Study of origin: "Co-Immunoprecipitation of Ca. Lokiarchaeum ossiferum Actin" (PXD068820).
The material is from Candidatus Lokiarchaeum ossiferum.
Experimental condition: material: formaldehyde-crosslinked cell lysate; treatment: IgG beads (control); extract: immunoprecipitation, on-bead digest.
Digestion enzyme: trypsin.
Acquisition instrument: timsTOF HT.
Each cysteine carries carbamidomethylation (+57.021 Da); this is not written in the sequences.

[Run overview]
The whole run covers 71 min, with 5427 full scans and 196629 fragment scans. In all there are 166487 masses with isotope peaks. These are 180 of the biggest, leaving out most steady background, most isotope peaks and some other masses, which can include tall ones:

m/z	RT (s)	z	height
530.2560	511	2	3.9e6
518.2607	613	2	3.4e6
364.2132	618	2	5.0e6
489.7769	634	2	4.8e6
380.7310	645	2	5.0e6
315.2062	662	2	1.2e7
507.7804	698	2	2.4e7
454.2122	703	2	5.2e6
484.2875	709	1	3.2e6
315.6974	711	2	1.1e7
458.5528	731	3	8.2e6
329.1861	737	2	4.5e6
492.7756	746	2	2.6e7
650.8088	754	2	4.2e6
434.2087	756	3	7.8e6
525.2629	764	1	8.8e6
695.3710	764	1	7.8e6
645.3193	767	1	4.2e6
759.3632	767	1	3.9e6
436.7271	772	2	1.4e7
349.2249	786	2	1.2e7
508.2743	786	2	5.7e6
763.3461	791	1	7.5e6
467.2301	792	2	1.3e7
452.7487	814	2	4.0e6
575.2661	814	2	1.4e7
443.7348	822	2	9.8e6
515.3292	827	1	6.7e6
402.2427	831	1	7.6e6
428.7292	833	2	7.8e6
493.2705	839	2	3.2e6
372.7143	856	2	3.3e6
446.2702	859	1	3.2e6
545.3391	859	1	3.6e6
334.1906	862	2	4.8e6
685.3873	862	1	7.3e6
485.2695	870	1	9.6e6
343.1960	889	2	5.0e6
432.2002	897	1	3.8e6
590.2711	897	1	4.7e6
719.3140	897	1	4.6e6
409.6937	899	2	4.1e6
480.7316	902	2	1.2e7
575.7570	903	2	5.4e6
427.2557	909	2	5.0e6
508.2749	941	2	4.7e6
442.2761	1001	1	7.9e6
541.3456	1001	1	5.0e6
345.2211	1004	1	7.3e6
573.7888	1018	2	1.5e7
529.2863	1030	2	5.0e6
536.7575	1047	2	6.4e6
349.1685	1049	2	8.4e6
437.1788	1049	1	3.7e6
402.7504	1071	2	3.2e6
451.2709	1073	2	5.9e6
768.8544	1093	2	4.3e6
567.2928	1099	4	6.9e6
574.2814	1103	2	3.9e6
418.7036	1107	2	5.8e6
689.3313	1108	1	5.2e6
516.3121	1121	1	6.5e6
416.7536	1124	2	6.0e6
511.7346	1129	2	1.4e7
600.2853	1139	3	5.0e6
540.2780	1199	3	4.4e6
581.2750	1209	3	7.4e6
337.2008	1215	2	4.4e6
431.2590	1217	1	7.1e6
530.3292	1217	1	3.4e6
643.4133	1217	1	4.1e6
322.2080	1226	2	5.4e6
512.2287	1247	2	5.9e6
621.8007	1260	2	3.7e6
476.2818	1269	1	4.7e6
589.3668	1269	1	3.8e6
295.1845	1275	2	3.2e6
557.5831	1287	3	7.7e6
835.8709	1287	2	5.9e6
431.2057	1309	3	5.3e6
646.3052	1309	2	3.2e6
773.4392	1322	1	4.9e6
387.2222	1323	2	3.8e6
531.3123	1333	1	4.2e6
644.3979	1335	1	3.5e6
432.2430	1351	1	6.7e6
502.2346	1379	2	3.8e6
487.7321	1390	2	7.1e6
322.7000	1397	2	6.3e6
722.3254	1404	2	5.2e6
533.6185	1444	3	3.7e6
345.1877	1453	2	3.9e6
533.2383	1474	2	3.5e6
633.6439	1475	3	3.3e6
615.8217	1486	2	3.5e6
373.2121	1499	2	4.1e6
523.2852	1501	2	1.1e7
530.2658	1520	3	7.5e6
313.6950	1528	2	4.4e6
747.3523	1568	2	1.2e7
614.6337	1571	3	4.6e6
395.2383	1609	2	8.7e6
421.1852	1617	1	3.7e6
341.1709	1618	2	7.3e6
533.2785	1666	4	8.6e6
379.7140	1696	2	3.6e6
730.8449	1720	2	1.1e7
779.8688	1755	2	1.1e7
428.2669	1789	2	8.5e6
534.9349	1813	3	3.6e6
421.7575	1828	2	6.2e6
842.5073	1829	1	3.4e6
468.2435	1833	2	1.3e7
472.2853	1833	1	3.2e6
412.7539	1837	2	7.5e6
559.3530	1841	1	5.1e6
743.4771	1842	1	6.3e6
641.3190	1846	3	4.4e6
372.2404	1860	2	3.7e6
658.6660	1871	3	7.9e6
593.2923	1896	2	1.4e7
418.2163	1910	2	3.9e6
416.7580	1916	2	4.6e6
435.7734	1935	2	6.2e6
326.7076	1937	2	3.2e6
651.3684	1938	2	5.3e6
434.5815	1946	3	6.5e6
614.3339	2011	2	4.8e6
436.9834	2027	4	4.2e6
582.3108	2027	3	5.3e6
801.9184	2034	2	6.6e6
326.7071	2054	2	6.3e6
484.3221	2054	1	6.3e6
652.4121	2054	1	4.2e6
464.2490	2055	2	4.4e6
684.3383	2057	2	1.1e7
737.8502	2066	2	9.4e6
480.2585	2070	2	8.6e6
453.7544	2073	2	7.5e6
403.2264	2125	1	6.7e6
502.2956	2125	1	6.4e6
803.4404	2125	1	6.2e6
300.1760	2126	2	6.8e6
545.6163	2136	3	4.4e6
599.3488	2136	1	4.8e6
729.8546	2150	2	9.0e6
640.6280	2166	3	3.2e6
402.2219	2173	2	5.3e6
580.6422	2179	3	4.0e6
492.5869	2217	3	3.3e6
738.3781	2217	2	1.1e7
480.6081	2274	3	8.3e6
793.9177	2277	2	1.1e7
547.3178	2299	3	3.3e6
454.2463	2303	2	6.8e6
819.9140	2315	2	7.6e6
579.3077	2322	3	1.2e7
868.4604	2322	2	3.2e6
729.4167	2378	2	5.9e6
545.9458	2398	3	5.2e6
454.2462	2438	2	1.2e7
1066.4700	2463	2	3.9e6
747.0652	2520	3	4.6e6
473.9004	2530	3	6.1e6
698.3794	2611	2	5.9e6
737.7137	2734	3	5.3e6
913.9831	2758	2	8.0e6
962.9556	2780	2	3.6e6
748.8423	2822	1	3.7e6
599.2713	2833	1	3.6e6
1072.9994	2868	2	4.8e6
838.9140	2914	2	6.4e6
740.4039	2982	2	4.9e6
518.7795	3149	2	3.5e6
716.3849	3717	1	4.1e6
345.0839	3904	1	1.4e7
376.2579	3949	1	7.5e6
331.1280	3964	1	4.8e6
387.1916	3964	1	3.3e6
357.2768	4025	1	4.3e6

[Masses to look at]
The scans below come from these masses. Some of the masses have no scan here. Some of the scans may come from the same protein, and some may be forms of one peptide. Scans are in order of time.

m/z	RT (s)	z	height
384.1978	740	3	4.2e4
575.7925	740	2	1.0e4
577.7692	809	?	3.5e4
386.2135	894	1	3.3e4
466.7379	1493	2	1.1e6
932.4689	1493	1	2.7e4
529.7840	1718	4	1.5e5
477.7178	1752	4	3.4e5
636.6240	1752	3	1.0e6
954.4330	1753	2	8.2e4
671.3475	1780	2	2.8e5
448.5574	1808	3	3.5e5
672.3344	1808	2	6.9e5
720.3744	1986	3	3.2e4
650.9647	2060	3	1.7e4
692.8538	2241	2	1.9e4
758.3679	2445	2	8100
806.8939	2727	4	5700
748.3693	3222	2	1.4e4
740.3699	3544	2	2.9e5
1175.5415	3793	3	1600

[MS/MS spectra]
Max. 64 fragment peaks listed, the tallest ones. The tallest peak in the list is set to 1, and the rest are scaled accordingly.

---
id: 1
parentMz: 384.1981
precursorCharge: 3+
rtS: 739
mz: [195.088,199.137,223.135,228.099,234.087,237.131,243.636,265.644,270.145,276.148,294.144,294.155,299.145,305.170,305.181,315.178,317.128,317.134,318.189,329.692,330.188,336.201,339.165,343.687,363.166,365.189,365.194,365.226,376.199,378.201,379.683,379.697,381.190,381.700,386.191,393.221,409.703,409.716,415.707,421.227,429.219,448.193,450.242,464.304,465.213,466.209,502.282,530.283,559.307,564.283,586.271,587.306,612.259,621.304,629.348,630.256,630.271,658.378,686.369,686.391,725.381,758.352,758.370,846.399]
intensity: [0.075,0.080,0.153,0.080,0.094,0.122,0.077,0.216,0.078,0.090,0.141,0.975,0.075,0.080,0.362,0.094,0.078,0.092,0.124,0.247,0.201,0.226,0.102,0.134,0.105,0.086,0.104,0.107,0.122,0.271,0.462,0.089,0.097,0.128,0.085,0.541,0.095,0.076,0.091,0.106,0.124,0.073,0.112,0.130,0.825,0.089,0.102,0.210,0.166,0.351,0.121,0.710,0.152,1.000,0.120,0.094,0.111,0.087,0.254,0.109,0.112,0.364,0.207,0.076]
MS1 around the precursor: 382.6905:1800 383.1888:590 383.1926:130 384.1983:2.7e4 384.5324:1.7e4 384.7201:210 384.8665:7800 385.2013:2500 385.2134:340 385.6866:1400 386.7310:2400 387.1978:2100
Proposed peptide: GHVVHGVCTGK 0.98
From: Glutamate dehydrogenase (NEF87_004432, A0ABY6HZ48)
Ion assignments: 195.088: b2; 265.644: b5²⁺; 276.148: b3-H2O; 294.155: b3; 305.181: y3; 317.128: GVC internal; 336.201: HVV internal; 343.687: b7²⁺; 365.189: y10³⁺; 365.226: a4; 378.201: precursor-H2O³⁺; 379.683: y7²⁺; 393.221: b4; 429.219: y8²⁺; 448.193: y4-NH3; 465.213: y4; 530.283: b5; 559.307: a6; 564.283: y5; 587.306: b6; 621.304: y6; 658.378: a7; 686.369: b7; 758.370: y7; 846.399: b8

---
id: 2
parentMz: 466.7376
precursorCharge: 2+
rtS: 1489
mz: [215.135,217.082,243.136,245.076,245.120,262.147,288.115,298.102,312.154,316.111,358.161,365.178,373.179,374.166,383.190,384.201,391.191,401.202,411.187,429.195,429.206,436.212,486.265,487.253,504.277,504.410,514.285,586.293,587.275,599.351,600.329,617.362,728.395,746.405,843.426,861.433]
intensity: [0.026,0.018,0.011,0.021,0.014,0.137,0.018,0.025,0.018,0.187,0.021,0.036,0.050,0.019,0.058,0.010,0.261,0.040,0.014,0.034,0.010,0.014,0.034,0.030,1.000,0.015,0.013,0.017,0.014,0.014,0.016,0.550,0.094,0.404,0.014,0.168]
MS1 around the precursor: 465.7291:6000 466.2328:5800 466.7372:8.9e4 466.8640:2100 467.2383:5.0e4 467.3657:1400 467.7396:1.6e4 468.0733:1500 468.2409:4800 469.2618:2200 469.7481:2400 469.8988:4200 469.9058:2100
Proposed peptide: ADEILESR 0.99
From: Glutamate dehydrogenase (NEF87_004432, A0ABY6HZ48)
Ion assignments: 217.082: ES internal; 245.076: DE internal; 245.120: y2-NH3; 262.147: y2; 288.115: a3; 298.102: b3-H2O; 316.111: b3; 358.161: DEI internal; 373.179: y3-H2O; 374.166: y3-NH3; 391.191: y3; 401.202: a4; 411.187: b4-H2O; 429.195: b4; 486.265: y4-H2O; 487.253: y4-NH3; 504.277: y4; 599.351: y5-H2O; 600.329: y5-NH3; 617.362: y5; 728.395: y6-H2O; 746.405: y6; 843.426: y7-H2O; 861.433: y7

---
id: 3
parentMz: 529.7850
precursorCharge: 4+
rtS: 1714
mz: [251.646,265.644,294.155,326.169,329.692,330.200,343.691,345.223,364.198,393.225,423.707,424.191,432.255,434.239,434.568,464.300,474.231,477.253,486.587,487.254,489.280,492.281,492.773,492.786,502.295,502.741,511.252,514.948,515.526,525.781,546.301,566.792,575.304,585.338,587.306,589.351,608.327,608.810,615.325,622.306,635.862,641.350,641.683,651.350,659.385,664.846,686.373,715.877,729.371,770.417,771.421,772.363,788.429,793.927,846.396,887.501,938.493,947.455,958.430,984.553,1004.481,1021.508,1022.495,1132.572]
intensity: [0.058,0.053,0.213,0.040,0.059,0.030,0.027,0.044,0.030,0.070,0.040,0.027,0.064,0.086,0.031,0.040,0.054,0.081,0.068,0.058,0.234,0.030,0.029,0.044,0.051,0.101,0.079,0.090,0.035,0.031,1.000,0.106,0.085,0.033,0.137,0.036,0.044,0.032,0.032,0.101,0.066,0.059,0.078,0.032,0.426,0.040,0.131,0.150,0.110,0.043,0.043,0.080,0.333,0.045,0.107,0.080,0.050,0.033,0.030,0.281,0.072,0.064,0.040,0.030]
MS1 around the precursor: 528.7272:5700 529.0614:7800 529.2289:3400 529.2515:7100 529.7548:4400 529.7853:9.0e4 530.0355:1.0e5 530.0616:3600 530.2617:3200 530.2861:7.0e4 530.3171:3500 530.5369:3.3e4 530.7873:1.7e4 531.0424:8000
Against scan 1, this peptide measures about 965.54 Da heavier. Recurring here: scan 1's b3, b4, b5²⁺, b6, b7 and b7²⁺.
Proposed peptide: GHVVHGVCTGKPVEIGGSLGR 0.98
From: Glutamate dehydrogenase (NEF87_004432, A0ABY6HZ48)
Ion assignments: 265.644: b5²⁺; 294.155: b3; 326.169: PVE internal; 330.200: y7²⁺; 343.691: b7²⁺; 345.223: y3; 393.225: b4; 423.707: b8²⁺; 432.255: y4; 474.231: b9²⁺; 486.587: b14³⁺; 489.280: y5; 492.773: y10²⁺; 502.741: b10²⁺; 515.526: y20⁴⁺; 546.301: y6; 566.792: b11²⁺; 575.304: y17³⁺; 585.338: y12²⁺; 587.306: b6; 608.327: y18³⁺; 635.862: y13²⁺; 641.350: y19³⁺; 641.683: y19³⁺ 13C; 659.385: y7; 664.846: b13²⁺; 686.373: b7; 715.877: y14²⁺; 729.371: b14²⁺; 770.417: y8-H2O; 788.429: y8; 793.927: y16²⁺; 887.501: y9; 947.455: b9; 984.553: y10; 1004.481: b10; 1132.572: b11

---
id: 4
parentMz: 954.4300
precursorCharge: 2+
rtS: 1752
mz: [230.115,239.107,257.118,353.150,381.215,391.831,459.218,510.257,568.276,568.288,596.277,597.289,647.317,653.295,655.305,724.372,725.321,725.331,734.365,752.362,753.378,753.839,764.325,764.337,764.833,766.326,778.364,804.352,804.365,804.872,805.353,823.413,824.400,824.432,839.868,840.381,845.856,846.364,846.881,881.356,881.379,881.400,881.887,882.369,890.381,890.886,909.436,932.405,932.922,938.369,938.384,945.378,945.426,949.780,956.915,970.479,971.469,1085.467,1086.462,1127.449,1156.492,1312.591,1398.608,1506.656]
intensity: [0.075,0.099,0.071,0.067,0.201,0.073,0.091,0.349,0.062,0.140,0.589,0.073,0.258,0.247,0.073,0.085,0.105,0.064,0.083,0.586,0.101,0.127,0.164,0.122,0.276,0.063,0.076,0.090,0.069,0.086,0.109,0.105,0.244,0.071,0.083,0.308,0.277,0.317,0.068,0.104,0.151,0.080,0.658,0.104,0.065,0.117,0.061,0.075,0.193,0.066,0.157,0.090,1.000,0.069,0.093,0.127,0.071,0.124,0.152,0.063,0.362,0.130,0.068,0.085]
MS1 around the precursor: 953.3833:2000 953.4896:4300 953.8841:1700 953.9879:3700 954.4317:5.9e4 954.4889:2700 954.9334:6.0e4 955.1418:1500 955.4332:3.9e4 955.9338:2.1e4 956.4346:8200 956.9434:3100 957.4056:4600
Proposed peptide: TQATGHGVAFCMHEYAK 0.99
From: Glutamate dehydrogenase (NEF87_004432, A0ABY6HZ48)
Ion assignments: 230.115: b2; 381.215: y3; 459.218: b5; 510.257: y4; 568.288: a6; 596.277: b6; 647.317: y5; 653.295: b7; 724.372: a8; 725.321: y12²⁺; 734.365: b8-H2O; 752.362: b8; 753.839: y13²⁺; 764.325: b14²⁺; 764.833: b14²⁺ 13C; 778.364: y6; 804.352: y14²⁺; 823.413: b9; 839.868: y15²⁺; 845.856: b15²⁺; 846.364: b15²⁺ 13C; 881.379: b16²⁺; 938.384: y7; 945.426: precursor-H2O²⁺; 970.479: b10; 1085.467: y8; 1086.462: y8 13C; 1156.492: y9; 1312.591: y11; 1398.608: b13; 1506.656: y13

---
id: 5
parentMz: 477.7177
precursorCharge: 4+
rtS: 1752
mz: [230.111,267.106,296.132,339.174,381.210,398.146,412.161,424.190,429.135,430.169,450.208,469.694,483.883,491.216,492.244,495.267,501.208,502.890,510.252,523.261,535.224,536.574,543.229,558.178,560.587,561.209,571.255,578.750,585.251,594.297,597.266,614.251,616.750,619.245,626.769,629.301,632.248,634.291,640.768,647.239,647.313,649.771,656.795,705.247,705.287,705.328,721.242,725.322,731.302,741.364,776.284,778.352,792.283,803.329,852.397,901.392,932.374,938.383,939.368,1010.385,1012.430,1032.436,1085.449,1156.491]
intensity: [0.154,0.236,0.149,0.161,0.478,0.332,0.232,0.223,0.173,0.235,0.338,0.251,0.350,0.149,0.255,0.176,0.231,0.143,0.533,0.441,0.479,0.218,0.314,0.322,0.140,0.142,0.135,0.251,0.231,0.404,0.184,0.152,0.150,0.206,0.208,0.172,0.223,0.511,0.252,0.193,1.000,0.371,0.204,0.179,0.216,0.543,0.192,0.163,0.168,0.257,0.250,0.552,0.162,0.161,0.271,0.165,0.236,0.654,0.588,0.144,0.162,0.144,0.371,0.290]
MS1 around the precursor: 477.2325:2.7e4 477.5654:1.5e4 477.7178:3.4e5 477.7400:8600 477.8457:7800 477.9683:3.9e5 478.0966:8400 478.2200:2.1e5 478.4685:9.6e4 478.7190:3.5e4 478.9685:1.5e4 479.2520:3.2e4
Same neutral mass as scan 4, at another charge and at about the same time. Recurring here: that scan's y3, y4, y5, y6, y7, y8, y9 and y12²⁺.
Proposed peptide: TQATGHGVAFCMHEYAK 0.99
From: Glutamate dehydrogenase (NEF87_004432, A0ABY6HZ48)
Ion assignments: 230.111: b2; 296.132: TGH internal; 381.210: y3; 398.146: MHE internal; 412.161: HEY-H2O internal; 429.135: CMH internal; 430.169: HEY internal; 469.694: y7²⁺; 483.883: y12³⁺; 492.244: y4-H2O; 501.208: HEYA internal; 502.890: y13³⁺; 510.252: y4; 536.574: y14³⁺; 543.229: y8²⁺; 558.178: CMHE internal; 561.209: MHEY internal; 578.750: y9²⁺; 629.301: y5-H2O; 647.313: y5; 656.795: y11²⁺; 725.322: y12²⁺; 778.352: y6; 938.383: y7; 1085.449: y8; 1156.491: y9

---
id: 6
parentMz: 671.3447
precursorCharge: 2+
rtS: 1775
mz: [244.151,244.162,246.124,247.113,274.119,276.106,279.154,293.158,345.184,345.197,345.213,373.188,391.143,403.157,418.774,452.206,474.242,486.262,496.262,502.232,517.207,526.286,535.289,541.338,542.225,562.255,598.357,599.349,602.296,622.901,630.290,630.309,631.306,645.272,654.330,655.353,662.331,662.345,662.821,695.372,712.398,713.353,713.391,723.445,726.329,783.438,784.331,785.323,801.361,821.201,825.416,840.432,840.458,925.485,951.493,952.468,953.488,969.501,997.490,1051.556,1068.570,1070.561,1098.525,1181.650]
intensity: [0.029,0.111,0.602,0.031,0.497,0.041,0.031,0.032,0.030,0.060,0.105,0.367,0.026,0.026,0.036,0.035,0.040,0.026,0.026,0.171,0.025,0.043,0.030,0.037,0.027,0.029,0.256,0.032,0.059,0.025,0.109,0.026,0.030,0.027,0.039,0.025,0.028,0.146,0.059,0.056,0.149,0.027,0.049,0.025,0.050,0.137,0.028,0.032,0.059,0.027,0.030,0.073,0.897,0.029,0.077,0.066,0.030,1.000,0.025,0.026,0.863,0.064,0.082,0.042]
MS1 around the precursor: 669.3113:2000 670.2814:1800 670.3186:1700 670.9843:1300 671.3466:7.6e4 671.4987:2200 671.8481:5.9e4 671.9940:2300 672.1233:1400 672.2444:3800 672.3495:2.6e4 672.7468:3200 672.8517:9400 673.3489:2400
Proposed peptide: CLVEGANGPVTPK 0.99
From: Glutamate dehydrogenase (NEF87_004432, A0ABY6HZ48)
Ion assignments: 244.162: y2; 246.124: a2; 274.119: b2; 345.197: a3; 345.213: y3; 373.188: b3; 474.242: a4; 502.232: b4; 541.338: y5; 598.357: y6; 602.296: a6; 630.290: b6; 662.345: precursor-H2O²⁺; 695.372: y7-NH3; 712.398: y7; 726.329: b7-H2O; 783.438: y8; 784.331: b8-NH3; 801.361: b8; 840.458: y9; 951.493: y10-H2O; 952.468: y10-NH3; 969.501: y10; 997.490: b10; 1051.556: y11-NH3; 1068.570: y11; 1098.525: b11; 1181.650: y12

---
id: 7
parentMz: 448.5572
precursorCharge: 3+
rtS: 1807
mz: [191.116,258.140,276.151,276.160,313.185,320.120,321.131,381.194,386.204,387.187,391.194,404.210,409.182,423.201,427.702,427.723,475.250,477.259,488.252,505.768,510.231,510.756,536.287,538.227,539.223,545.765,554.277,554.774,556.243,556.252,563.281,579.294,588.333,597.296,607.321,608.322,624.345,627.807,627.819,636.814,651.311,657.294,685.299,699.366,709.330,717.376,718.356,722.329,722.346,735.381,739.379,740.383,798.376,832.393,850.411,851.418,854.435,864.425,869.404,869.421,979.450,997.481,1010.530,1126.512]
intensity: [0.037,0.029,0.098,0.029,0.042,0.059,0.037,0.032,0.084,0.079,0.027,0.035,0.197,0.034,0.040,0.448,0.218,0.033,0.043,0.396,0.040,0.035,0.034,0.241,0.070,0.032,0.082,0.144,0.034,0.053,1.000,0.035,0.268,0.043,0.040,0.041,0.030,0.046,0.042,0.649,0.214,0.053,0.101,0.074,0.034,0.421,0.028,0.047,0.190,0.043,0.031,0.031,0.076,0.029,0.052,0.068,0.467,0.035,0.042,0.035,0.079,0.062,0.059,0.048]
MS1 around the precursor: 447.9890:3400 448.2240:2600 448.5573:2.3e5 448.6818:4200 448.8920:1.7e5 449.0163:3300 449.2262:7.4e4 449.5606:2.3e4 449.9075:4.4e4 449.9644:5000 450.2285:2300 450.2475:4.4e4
Proposed peptide: AFDGVHELAQEK 0.99
From: Glutamate dehydrogenase (NEF87_004432, A0ABY6HZ48)
Ion assignments: 191.116: a2; 258.140: y2-H2O; 276.160: y2; 313.185: LAQ internal; 386.204: y3-H2O; 387.187: y3-NH3; 404.210: y3; 409.182: DGVH internal; 423.201: GVHE internal; 427.723: y7²⁺; 475.250: y4; 477.259: y8²⁺; 505.768: y9²⁺; 554.277: y10-H2O²⁺; 554.774: y10-NH3²⁺; 563.281: y10²⁺; 588.333: y5; 627.807: y11-H2O²⁺; 636.814: y11²⁺; 699.366: y6-H2O; 717.376: y6; 851.418: b8-H2O; 854.435: y7; 869.421: b8; 1010.530: y9

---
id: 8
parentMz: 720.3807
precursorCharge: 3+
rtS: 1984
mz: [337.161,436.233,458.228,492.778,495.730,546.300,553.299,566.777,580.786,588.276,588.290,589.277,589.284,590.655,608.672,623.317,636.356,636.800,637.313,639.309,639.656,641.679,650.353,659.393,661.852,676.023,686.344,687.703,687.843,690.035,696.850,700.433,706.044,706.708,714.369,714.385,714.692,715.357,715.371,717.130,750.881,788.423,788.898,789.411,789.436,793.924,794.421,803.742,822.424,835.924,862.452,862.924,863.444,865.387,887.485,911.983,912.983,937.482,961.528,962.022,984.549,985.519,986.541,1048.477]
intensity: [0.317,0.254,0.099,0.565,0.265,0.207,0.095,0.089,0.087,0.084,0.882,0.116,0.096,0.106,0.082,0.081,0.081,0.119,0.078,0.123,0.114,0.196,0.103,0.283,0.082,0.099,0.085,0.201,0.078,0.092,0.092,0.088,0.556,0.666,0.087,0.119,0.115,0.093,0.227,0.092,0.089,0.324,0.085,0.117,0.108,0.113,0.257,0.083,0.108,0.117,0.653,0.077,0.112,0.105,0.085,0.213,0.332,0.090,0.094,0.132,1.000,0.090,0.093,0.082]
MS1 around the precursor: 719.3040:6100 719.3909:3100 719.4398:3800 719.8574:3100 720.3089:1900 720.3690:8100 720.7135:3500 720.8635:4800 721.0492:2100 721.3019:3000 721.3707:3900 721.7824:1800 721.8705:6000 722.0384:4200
Relative to scan 3, the neutral mass is about 43.01 Da heavier. Recurring here: scan 3's y6, y7, y8, y9, y10, y10²⁺ and y16²⁺. Shifted by that mass, divided by the ion's charge: scan 3's b3 to 337.161, b4 to 436.233, b9²⁺ to 495.730, b11²⁺ to 588.290, b13²⁺ to 686.344.
Proposed peptide: (carb)-GHVVHGVCTGKPVEIGGSLGR 0.70
From: Glutamate dehydrogenase (NEF87_004432, A0ABY6HZ48), if the peptide is right
Ion assignments: 337.161: b3; 436.233: b4; 492.778: y10²⁺; 495.730: b9²⁺; 546.300: y6; 553.299: PVEIGG internal; 588.290: b11²⁺; 659.393: y7; 686.344: b13²⁺; 714.369: precursor-H2O³⁺; 714.692: precursor-NH3³⁺; 750.881: b14²⁺; 788.423: y8; 793.924: y16²⁺; 835.924: b16²⁺; 862.452: y17²⁺; 887.485: y9; 911.983: y18²⁺; 961.528: y19²⁺; 962.022: y19²⁺ 13C; 984.549: y10

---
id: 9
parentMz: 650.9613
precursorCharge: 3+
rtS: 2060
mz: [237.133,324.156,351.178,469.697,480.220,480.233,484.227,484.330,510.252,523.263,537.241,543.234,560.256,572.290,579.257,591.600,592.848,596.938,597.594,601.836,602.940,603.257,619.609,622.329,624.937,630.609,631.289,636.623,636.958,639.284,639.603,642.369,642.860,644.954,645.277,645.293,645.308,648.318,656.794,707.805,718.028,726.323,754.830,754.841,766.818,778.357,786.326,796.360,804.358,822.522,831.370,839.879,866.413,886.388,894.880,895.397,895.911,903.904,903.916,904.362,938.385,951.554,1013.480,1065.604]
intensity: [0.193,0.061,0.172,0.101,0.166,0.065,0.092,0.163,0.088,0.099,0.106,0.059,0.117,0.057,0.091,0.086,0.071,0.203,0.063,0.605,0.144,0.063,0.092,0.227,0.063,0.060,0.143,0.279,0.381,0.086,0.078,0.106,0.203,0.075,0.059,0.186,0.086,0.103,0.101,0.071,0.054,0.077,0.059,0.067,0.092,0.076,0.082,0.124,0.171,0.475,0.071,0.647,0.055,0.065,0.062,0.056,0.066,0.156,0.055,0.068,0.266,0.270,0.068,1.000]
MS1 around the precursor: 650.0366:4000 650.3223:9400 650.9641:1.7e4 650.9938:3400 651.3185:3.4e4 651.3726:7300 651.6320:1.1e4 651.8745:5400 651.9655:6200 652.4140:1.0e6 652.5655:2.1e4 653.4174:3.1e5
Compared with scan 4, the neutral mass is about 43.02 Da heavier. Recurring here: that scan's y4, y6, y7, y14²⁺ and y15²⁺. Shifted by that mass: that scan's b6 to 639.284, b9 to 866.413, b10 to 1013.480.
Proposed peptide: (carb)-TQATGHGVAFCMHEYAK 0.80
From: Glutamate dehydrogenase (NEF87_004432, A0ABY6HZ48), if the peptide is right
Ion assignments: 324.156: y5²⁺; 351.178: GHGV internal; 469.697: y7²⁺; 510.252: y4; 543.234: y8²⁺; 560.256: y15³⁺; 602.940: y16³⁺; 639.284: b6; 644.954: precursor-H2O³⁺; 645.277: precursor-NH3³⁺; 656.794: y11²⁺; 778.357: y6; 804.358: y14²⁺; 831.370: y15-NH3²⁺; 839.879: y15²⁺; 866.413: b9; 895.397: y16-NH3²⁺; 903.904: y16²⁺; 938.385: y7; 1013.480: b10

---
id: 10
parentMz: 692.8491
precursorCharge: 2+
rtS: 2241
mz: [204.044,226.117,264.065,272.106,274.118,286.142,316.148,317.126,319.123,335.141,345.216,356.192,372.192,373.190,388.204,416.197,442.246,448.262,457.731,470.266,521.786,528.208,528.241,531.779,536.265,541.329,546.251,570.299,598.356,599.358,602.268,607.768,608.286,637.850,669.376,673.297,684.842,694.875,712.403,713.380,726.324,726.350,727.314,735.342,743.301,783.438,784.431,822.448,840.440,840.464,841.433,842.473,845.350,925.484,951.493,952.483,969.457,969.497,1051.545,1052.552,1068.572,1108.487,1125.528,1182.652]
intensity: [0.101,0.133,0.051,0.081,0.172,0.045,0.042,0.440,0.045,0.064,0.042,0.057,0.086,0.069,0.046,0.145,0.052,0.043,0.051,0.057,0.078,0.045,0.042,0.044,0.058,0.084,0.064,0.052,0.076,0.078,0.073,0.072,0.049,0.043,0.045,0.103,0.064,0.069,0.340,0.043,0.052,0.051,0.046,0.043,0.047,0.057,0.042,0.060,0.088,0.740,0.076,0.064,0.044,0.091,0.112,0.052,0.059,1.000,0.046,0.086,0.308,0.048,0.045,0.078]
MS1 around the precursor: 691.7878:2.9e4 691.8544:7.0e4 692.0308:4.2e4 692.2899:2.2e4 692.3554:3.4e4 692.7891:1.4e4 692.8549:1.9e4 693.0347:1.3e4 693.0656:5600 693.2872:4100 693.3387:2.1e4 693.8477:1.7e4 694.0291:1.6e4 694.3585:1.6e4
Against scan 6, this peptide measures about 43.01 Da heavier. Recurring here: that scan's y3, y5, y6, y7, y8, y9, y10 and y11. Moved by the same mass: that scan's b2 to 317.126, b3 to 416.197, b6 to 673.297.
Proposed peptide: (carb)-CLVEGANGPVTPK 0.90
From: Glutamate dehydrogenase (NEF87_004432, A0ABY6HZ48)
Ion assignments: 204.044: b1; 286.142: VEG internal; 317.126: b2; 345.216: y3; 388.204: a3; 416.197: b3; 541.329: y5; 598.356: y6; 602.268: b5; 673.297: b6; 712.403: y7; 783.438: y8; 822.448: y9-H2O; 840.464: y9; 951.493: y10-H2O; 952.483: y10-NH3; 969.497: y10; 1051.545: y11-NH3; 1068.572: y11

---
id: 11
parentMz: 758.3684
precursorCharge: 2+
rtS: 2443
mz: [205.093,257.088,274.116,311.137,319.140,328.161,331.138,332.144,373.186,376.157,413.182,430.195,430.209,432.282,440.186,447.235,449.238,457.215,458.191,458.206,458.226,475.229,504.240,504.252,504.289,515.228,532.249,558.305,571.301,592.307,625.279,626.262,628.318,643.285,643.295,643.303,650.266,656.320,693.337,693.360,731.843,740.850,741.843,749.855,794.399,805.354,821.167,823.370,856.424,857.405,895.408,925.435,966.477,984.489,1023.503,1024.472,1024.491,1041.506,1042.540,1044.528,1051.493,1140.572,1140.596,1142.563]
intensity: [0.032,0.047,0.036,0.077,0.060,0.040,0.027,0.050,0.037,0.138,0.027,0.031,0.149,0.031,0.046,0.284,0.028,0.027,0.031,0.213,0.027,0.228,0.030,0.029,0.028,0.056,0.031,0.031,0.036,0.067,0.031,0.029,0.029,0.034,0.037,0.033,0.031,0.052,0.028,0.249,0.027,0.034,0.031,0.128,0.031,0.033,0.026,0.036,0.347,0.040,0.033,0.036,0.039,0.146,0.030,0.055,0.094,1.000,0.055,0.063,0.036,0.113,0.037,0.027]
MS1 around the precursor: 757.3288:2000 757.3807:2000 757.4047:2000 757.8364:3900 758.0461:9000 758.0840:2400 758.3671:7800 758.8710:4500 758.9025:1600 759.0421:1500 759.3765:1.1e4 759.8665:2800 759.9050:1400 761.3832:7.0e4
Proposed peptide: GFGNVGQYTCLTAK 0.99
From: Glutamate dehydrogenase (NEF87_004432, A0ABY6HZ48)
Ion assignments: 319.140: FGN internal; 328.161: GNVG internal; 376.157: b4; 432.282: y4; 447.235: a5; 457.215: b5-H2O; 458.206: b5-NH3; 475.229: b5; 504.252: a6; 515.228: b6-NH3; 532.249: b6; 592.307: y5; 643.285: b7-NH3; 656.320: y12²⁺; 693.360: y6; 749.855: precursor-NH3²⁺; 805.354: b8-H2O; 823.370: b8; 856.424: y7; 966.477: y8-H2O; 984.489: y8; 1023.503: y9-H2O; 1024.472: y9-NH3; 1041.506: y9; 1140.572: y10

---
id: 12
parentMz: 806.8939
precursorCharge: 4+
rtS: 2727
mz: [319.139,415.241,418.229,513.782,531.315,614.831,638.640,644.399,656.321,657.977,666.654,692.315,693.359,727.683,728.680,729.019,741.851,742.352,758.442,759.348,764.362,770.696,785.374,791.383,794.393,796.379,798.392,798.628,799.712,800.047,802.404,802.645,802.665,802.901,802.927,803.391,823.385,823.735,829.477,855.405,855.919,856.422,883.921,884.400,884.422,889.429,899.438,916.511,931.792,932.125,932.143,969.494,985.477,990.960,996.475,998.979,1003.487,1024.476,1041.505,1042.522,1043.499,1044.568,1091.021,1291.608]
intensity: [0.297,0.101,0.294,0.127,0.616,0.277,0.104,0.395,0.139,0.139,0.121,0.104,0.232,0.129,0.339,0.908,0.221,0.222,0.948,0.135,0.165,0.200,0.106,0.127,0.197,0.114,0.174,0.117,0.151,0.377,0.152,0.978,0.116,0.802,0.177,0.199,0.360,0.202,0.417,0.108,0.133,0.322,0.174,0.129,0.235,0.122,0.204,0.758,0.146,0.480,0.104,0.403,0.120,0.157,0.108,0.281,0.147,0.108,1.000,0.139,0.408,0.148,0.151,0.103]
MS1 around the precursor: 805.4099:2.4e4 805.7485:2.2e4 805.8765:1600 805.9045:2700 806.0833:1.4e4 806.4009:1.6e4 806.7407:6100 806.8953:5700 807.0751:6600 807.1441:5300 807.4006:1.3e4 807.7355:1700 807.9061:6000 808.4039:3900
Against scan 11, the neutral mass is about 1708.82 Da heavier. The peaks in common include scan 11's y6, y7, y9 and y12²⁺.
Proposed peptide: RHN(deam)MKPEECTVVVQGFGNVGQYTCLTAK 0.70
From: Glutamate dehydrogenase (NEF87_004432, A0ABY6HZ48), if the peptide is right
Ion assignments: 319.139: FGN internal; 638.640: b16³⁺; 656.321: y12²⁺; 692.315: b11²⁺; 693.359: y6; 728.680: b19³⁺; 741.851: b12²⁺; 742.352: b12²⁺ 13C; 791.383: b13²⁺; 802.645: precursor-NH3⁴⁺; 802.901: precursor-NH3⁴⁺ 13C; 855.405: b14²⁺; 856.422: y7; 883.921: b15²⁺; 884.422: b15²⁺ 13C; 1024.476: y9-NH3; 1041.505: y9

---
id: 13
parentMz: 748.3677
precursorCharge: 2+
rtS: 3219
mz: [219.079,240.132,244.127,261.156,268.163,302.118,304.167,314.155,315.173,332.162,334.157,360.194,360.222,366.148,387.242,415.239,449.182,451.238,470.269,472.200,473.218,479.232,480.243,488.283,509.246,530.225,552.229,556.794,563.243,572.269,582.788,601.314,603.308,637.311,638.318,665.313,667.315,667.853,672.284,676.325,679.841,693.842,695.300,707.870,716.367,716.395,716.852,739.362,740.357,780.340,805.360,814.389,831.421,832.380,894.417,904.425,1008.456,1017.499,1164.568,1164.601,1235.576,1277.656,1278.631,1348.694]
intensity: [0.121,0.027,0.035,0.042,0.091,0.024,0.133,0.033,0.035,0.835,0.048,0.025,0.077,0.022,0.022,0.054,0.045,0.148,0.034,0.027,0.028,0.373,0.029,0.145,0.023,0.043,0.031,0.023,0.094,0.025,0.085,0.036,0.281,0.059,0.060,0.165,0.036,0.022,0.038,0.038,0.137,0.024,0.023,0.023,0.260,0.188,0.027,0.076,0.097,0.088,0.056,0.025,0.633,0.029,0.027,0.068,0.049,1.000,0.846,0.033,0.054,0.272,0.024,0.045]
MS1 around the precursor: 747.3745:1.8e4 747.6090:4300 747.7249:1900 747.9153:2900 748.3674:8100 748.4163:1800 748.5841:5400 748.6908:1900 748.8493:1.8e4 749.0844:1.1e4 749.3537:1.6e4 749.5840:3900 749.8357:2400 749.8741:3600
Proposed peptide: M(ox)ALFWDLDQVNK 0.99
From: Glutamate dehydrogenase (NEF87_004432, A0ABY6HZ48)
Ion assignments: 219.079: b2; 244.127: y2-NH3; 261.156: y2; 268.163: b3-CH4SO; 304.167: a3; 314.155: b3-H2O; 332.162: b3; 334.157: FW internal; 360.222: y3; 449.182: FWD internal; 451.238: a4; 470.269: y4-H2O; 479.232: b4; 488.283: y4; 509.246: y8²⁺; 530.225: WDLD internal; 582.788: y9²⁺; 601.314: b5-CH4SO; 603.308: y5; 665.313: b5; 716.367: precursor-CH4SO²⁺; 716.395: y6; 739.362: precursor-H2O²⁺; 780.340: b6; 814.389: y7-NH3; 831.421: y7; 1008.456: b8; 1017.499: y8; 1164.568: y9; 1235.576: b10; 1277.656: y10; 1348.694: y11

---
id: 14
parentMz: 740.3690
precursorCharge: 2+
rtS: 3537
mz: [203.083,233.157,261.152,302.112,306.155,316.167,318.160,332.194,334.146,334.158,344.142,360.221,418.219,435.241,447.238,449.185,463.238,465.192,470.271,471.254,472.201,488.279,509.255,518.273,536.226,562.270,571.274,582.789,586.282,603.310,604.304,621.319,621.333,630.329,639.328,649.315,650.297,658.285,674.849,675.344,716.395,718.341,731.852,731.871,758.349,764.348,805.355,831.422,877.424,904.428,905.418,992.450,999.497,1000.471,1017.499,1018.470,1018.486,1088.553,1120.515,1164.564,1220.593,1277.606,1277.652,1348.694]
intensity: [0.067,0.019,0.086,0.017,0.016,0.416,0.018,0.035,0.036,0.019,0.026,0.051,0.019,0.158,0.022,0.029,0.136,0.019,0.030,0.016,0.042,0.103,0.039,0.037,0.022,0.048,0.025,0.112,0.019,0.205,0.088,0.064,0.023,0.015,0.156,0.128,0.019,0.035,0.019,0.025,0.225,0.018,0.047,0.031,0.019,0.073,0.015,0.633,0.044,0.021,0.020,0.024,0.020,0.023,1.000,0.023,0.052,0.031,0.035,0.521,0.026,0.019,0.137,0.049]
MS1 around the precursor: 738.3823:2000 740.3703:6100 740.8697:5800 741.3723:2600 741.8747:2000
Relative to scan 13, this peptide measures about 16.00 Da lighter. The peaks in common include scan 13's y6, y7, y8, y8²⁺, y9, y9²⁺, y10 and y11. Moved by the same mass: scan 13's b2 to 203.083, b3 to 316.167, b4 to 463.238, b5 to 649.315, b6 to 764.348.
Proposed peptide: MALFWDLDQVNK 0.99
From: Glutamate dehydrogenase (NEF87_004432, A0ABY6HZ48)
Ion assignments: 203.083: b2; 261.152: y2; 302.112: WD internal; 316.167: b3; 332.194: ALF internal; 334.158: FW internal; 360.221: y3; 435.241: a4; 447.238: LFW internal; 449.185: FWD internal; 463.238: b4; 470.271: y4-H2O; 471.254: y4-NH3; 472.201: DLDQ internal; 488.279: y4; 509.255: y8²⁺; 518.273: ALFW internal; 562.270: LFWD internal; 582.789: y9²⁺; 586.282: y5-NH3; 603.310: y5; 621.319: a5; 630.329: y10-H2O²⁺; 639.328: y10²⁺; 649.315: b5; 674.849: y11²⁺; 675.344: y11²⁺ 13C; 716.395: y6; 731.852: precursor-NH3²⁺; 764.348: b6; 831.422: y7; 877.424: b7; 992.450: b8; 999.497: y8-H2O; 1000.471: y8-NH3; 1017.499: y8; 1120.515: b9; 1164.564: y9; 1277.652: y10; 1348.694: y11

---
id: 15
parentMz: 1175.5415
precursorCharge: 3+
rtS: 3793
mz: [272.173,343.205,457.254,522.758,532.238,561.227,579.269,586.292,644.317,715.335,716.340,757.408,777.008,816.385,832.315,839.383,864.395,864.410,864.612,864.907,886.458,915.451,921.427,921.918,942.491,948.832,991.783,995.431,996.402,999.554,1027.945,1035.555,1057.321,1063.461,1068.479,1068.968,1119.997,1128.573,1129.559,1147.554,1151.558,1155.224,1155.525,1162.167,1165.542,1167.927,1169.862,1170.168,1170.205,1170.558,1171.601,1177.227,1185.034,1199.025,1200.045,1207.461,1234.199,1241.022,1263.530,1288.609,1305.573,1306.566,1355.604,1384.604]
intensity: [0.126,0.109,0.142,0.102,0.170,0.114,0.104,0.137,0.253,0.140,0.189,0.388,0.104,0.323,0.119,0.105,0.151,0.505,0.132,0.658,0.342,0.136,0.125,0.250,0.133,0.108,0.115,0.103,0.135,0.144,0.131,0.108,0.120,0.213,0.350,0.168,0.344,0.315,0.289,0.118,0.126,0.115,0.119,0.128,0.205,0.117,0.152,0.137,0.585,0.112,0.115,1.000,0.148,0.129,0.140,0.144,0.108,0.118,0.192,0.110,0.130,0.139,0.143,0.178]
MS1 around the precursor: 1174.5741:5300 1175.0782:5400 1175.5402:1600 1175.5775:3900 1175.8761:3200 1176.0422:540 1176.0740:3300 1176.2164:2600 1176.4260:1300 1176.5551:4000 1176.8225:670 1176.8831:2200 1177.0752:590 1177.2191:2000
Proposed peptide: ISNSELLELECTFM(ox)NPCALENQVTEENAPR 0.99
From: Glutamate dehydrogenase (NEF87_004432, A0ABY6HZ48)
Ion assignments: 272.173: y2; 343.205: y3; 457.254: y4; 586.292: y5; 644.317: b6; 715.335: y6; 757.408: b7; 816.385: y7; 864.410: y15²⁺; 864.907: y15²⁺ 13C; 886.458: b8; 915.451: y8; 921.427: y16²⁺; 999.554: b9; 1068.479: y18²⁺; 1128.573: b10; 1169.862: precursor-NH3³⁺; 1170.205: precursor-NH3³⁺ 13C; 1199.025: y20²⁺; 1263.530: y21²⁺; 1288.609: b11; 1384.604: y23²⁺

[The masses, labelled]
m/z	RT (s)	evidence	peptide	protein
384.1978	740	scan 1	GHVVHGVCTGK	Glutamate dehydrogenase (A0ABY6HZ48)
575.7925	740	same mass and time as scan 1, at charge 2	GHVVHGVCTGK	Glutamate dehydrogenase (A0ABY6HZ48)
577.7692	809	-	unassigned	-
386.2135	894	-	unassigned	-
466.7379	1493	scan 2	ADEILESR	Glutamate dehydrogenase (A0ABY6HZ48)
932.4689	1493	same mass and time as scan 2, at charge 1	ADEILESR	Glutamate dehydrogenase (A0ABY6HZ48)
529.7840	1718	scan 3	GHVVHGVCTGKPVEIGGSLGR	Glutamate dehydrogenase (A0ABY6HZ48)
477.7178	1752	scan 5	TQATGHGVAFCMHEYAK	Glutamate dehydrogenase (A0ABY6HZ48)
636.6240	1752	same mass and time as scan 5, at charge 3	TQATGHGVAFCMHEYAK	Glutamate dehydrogenase (A0ABY6HZ48)
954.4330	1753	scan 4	TQATGHGVAFCMHEYAK	Glutamate dehydrogenase (A0ABY6HZ48)
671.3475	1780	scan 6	CLVEGANGPVTPK	Glutamate dehydrogenase (A0ABY6HZ48)
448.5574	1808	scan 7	AFDGVHELAQEK	Glutamate dehydrogenase (A0ABY6HZ48)
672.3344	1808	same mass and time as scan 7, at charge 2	AFDGVHELAQEK	Glutamate dehydrogenase (A0ABY6HZ48)
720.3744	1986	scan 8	(carb)-GHVVHGVCTGKPVEIGGSLGR (uncertain)	Glutamate dehydrogenase (A0ABY6HZ48), if the peptide is right
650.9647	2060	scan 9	(carb)-TQATGHGVAFCMHEYAK (uncertain)	Glutamate dehydrogenase (A0ABY6HZ48), if the peptide is right
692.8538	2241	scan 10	(carb)-CLVEGANGPVTPK	Glutamate dehydrogenase (A0ABY6HZ48)
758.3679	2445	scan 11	GFGNVGQYTCLTAK	Glutamate dehydrogenase (A0ABY6HZ48)
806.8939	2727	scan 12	RHN(deam)MKPEECTVVVQGFGNVGQYTCLTAK (uncertain)	Glutamate dehydrogenase (A0ABY6HZ48), if the peptide is right
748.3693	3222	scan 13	M(ox)ALFWDLDQVNK	Glutamate dehydrogenase (A0ABY6HZ48)
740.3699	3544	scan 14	MALFWDLDQVNK	Glutamate dehydrogenase (A0ABY6HZ48)
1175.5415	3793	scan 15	ISNSELLELECTFM(ox)NPCALENQVTEENAPR	Glutamate dehydrogenase (A0ABY6HZ48)

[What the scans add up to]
- Scans 1, 2, 3, 4, 5, 6, 7, 10, 11, 13, 14 and 15: 9 peptides of Glutamate dehydrogenase (NEF87_004432, A0ABY6HZ48). These scans cover residues 166-203, 218-231, 279-308, 313-333, 360-371 and 380-391 of its 418 residues. Scans 8, 9 and 12 may belong here too.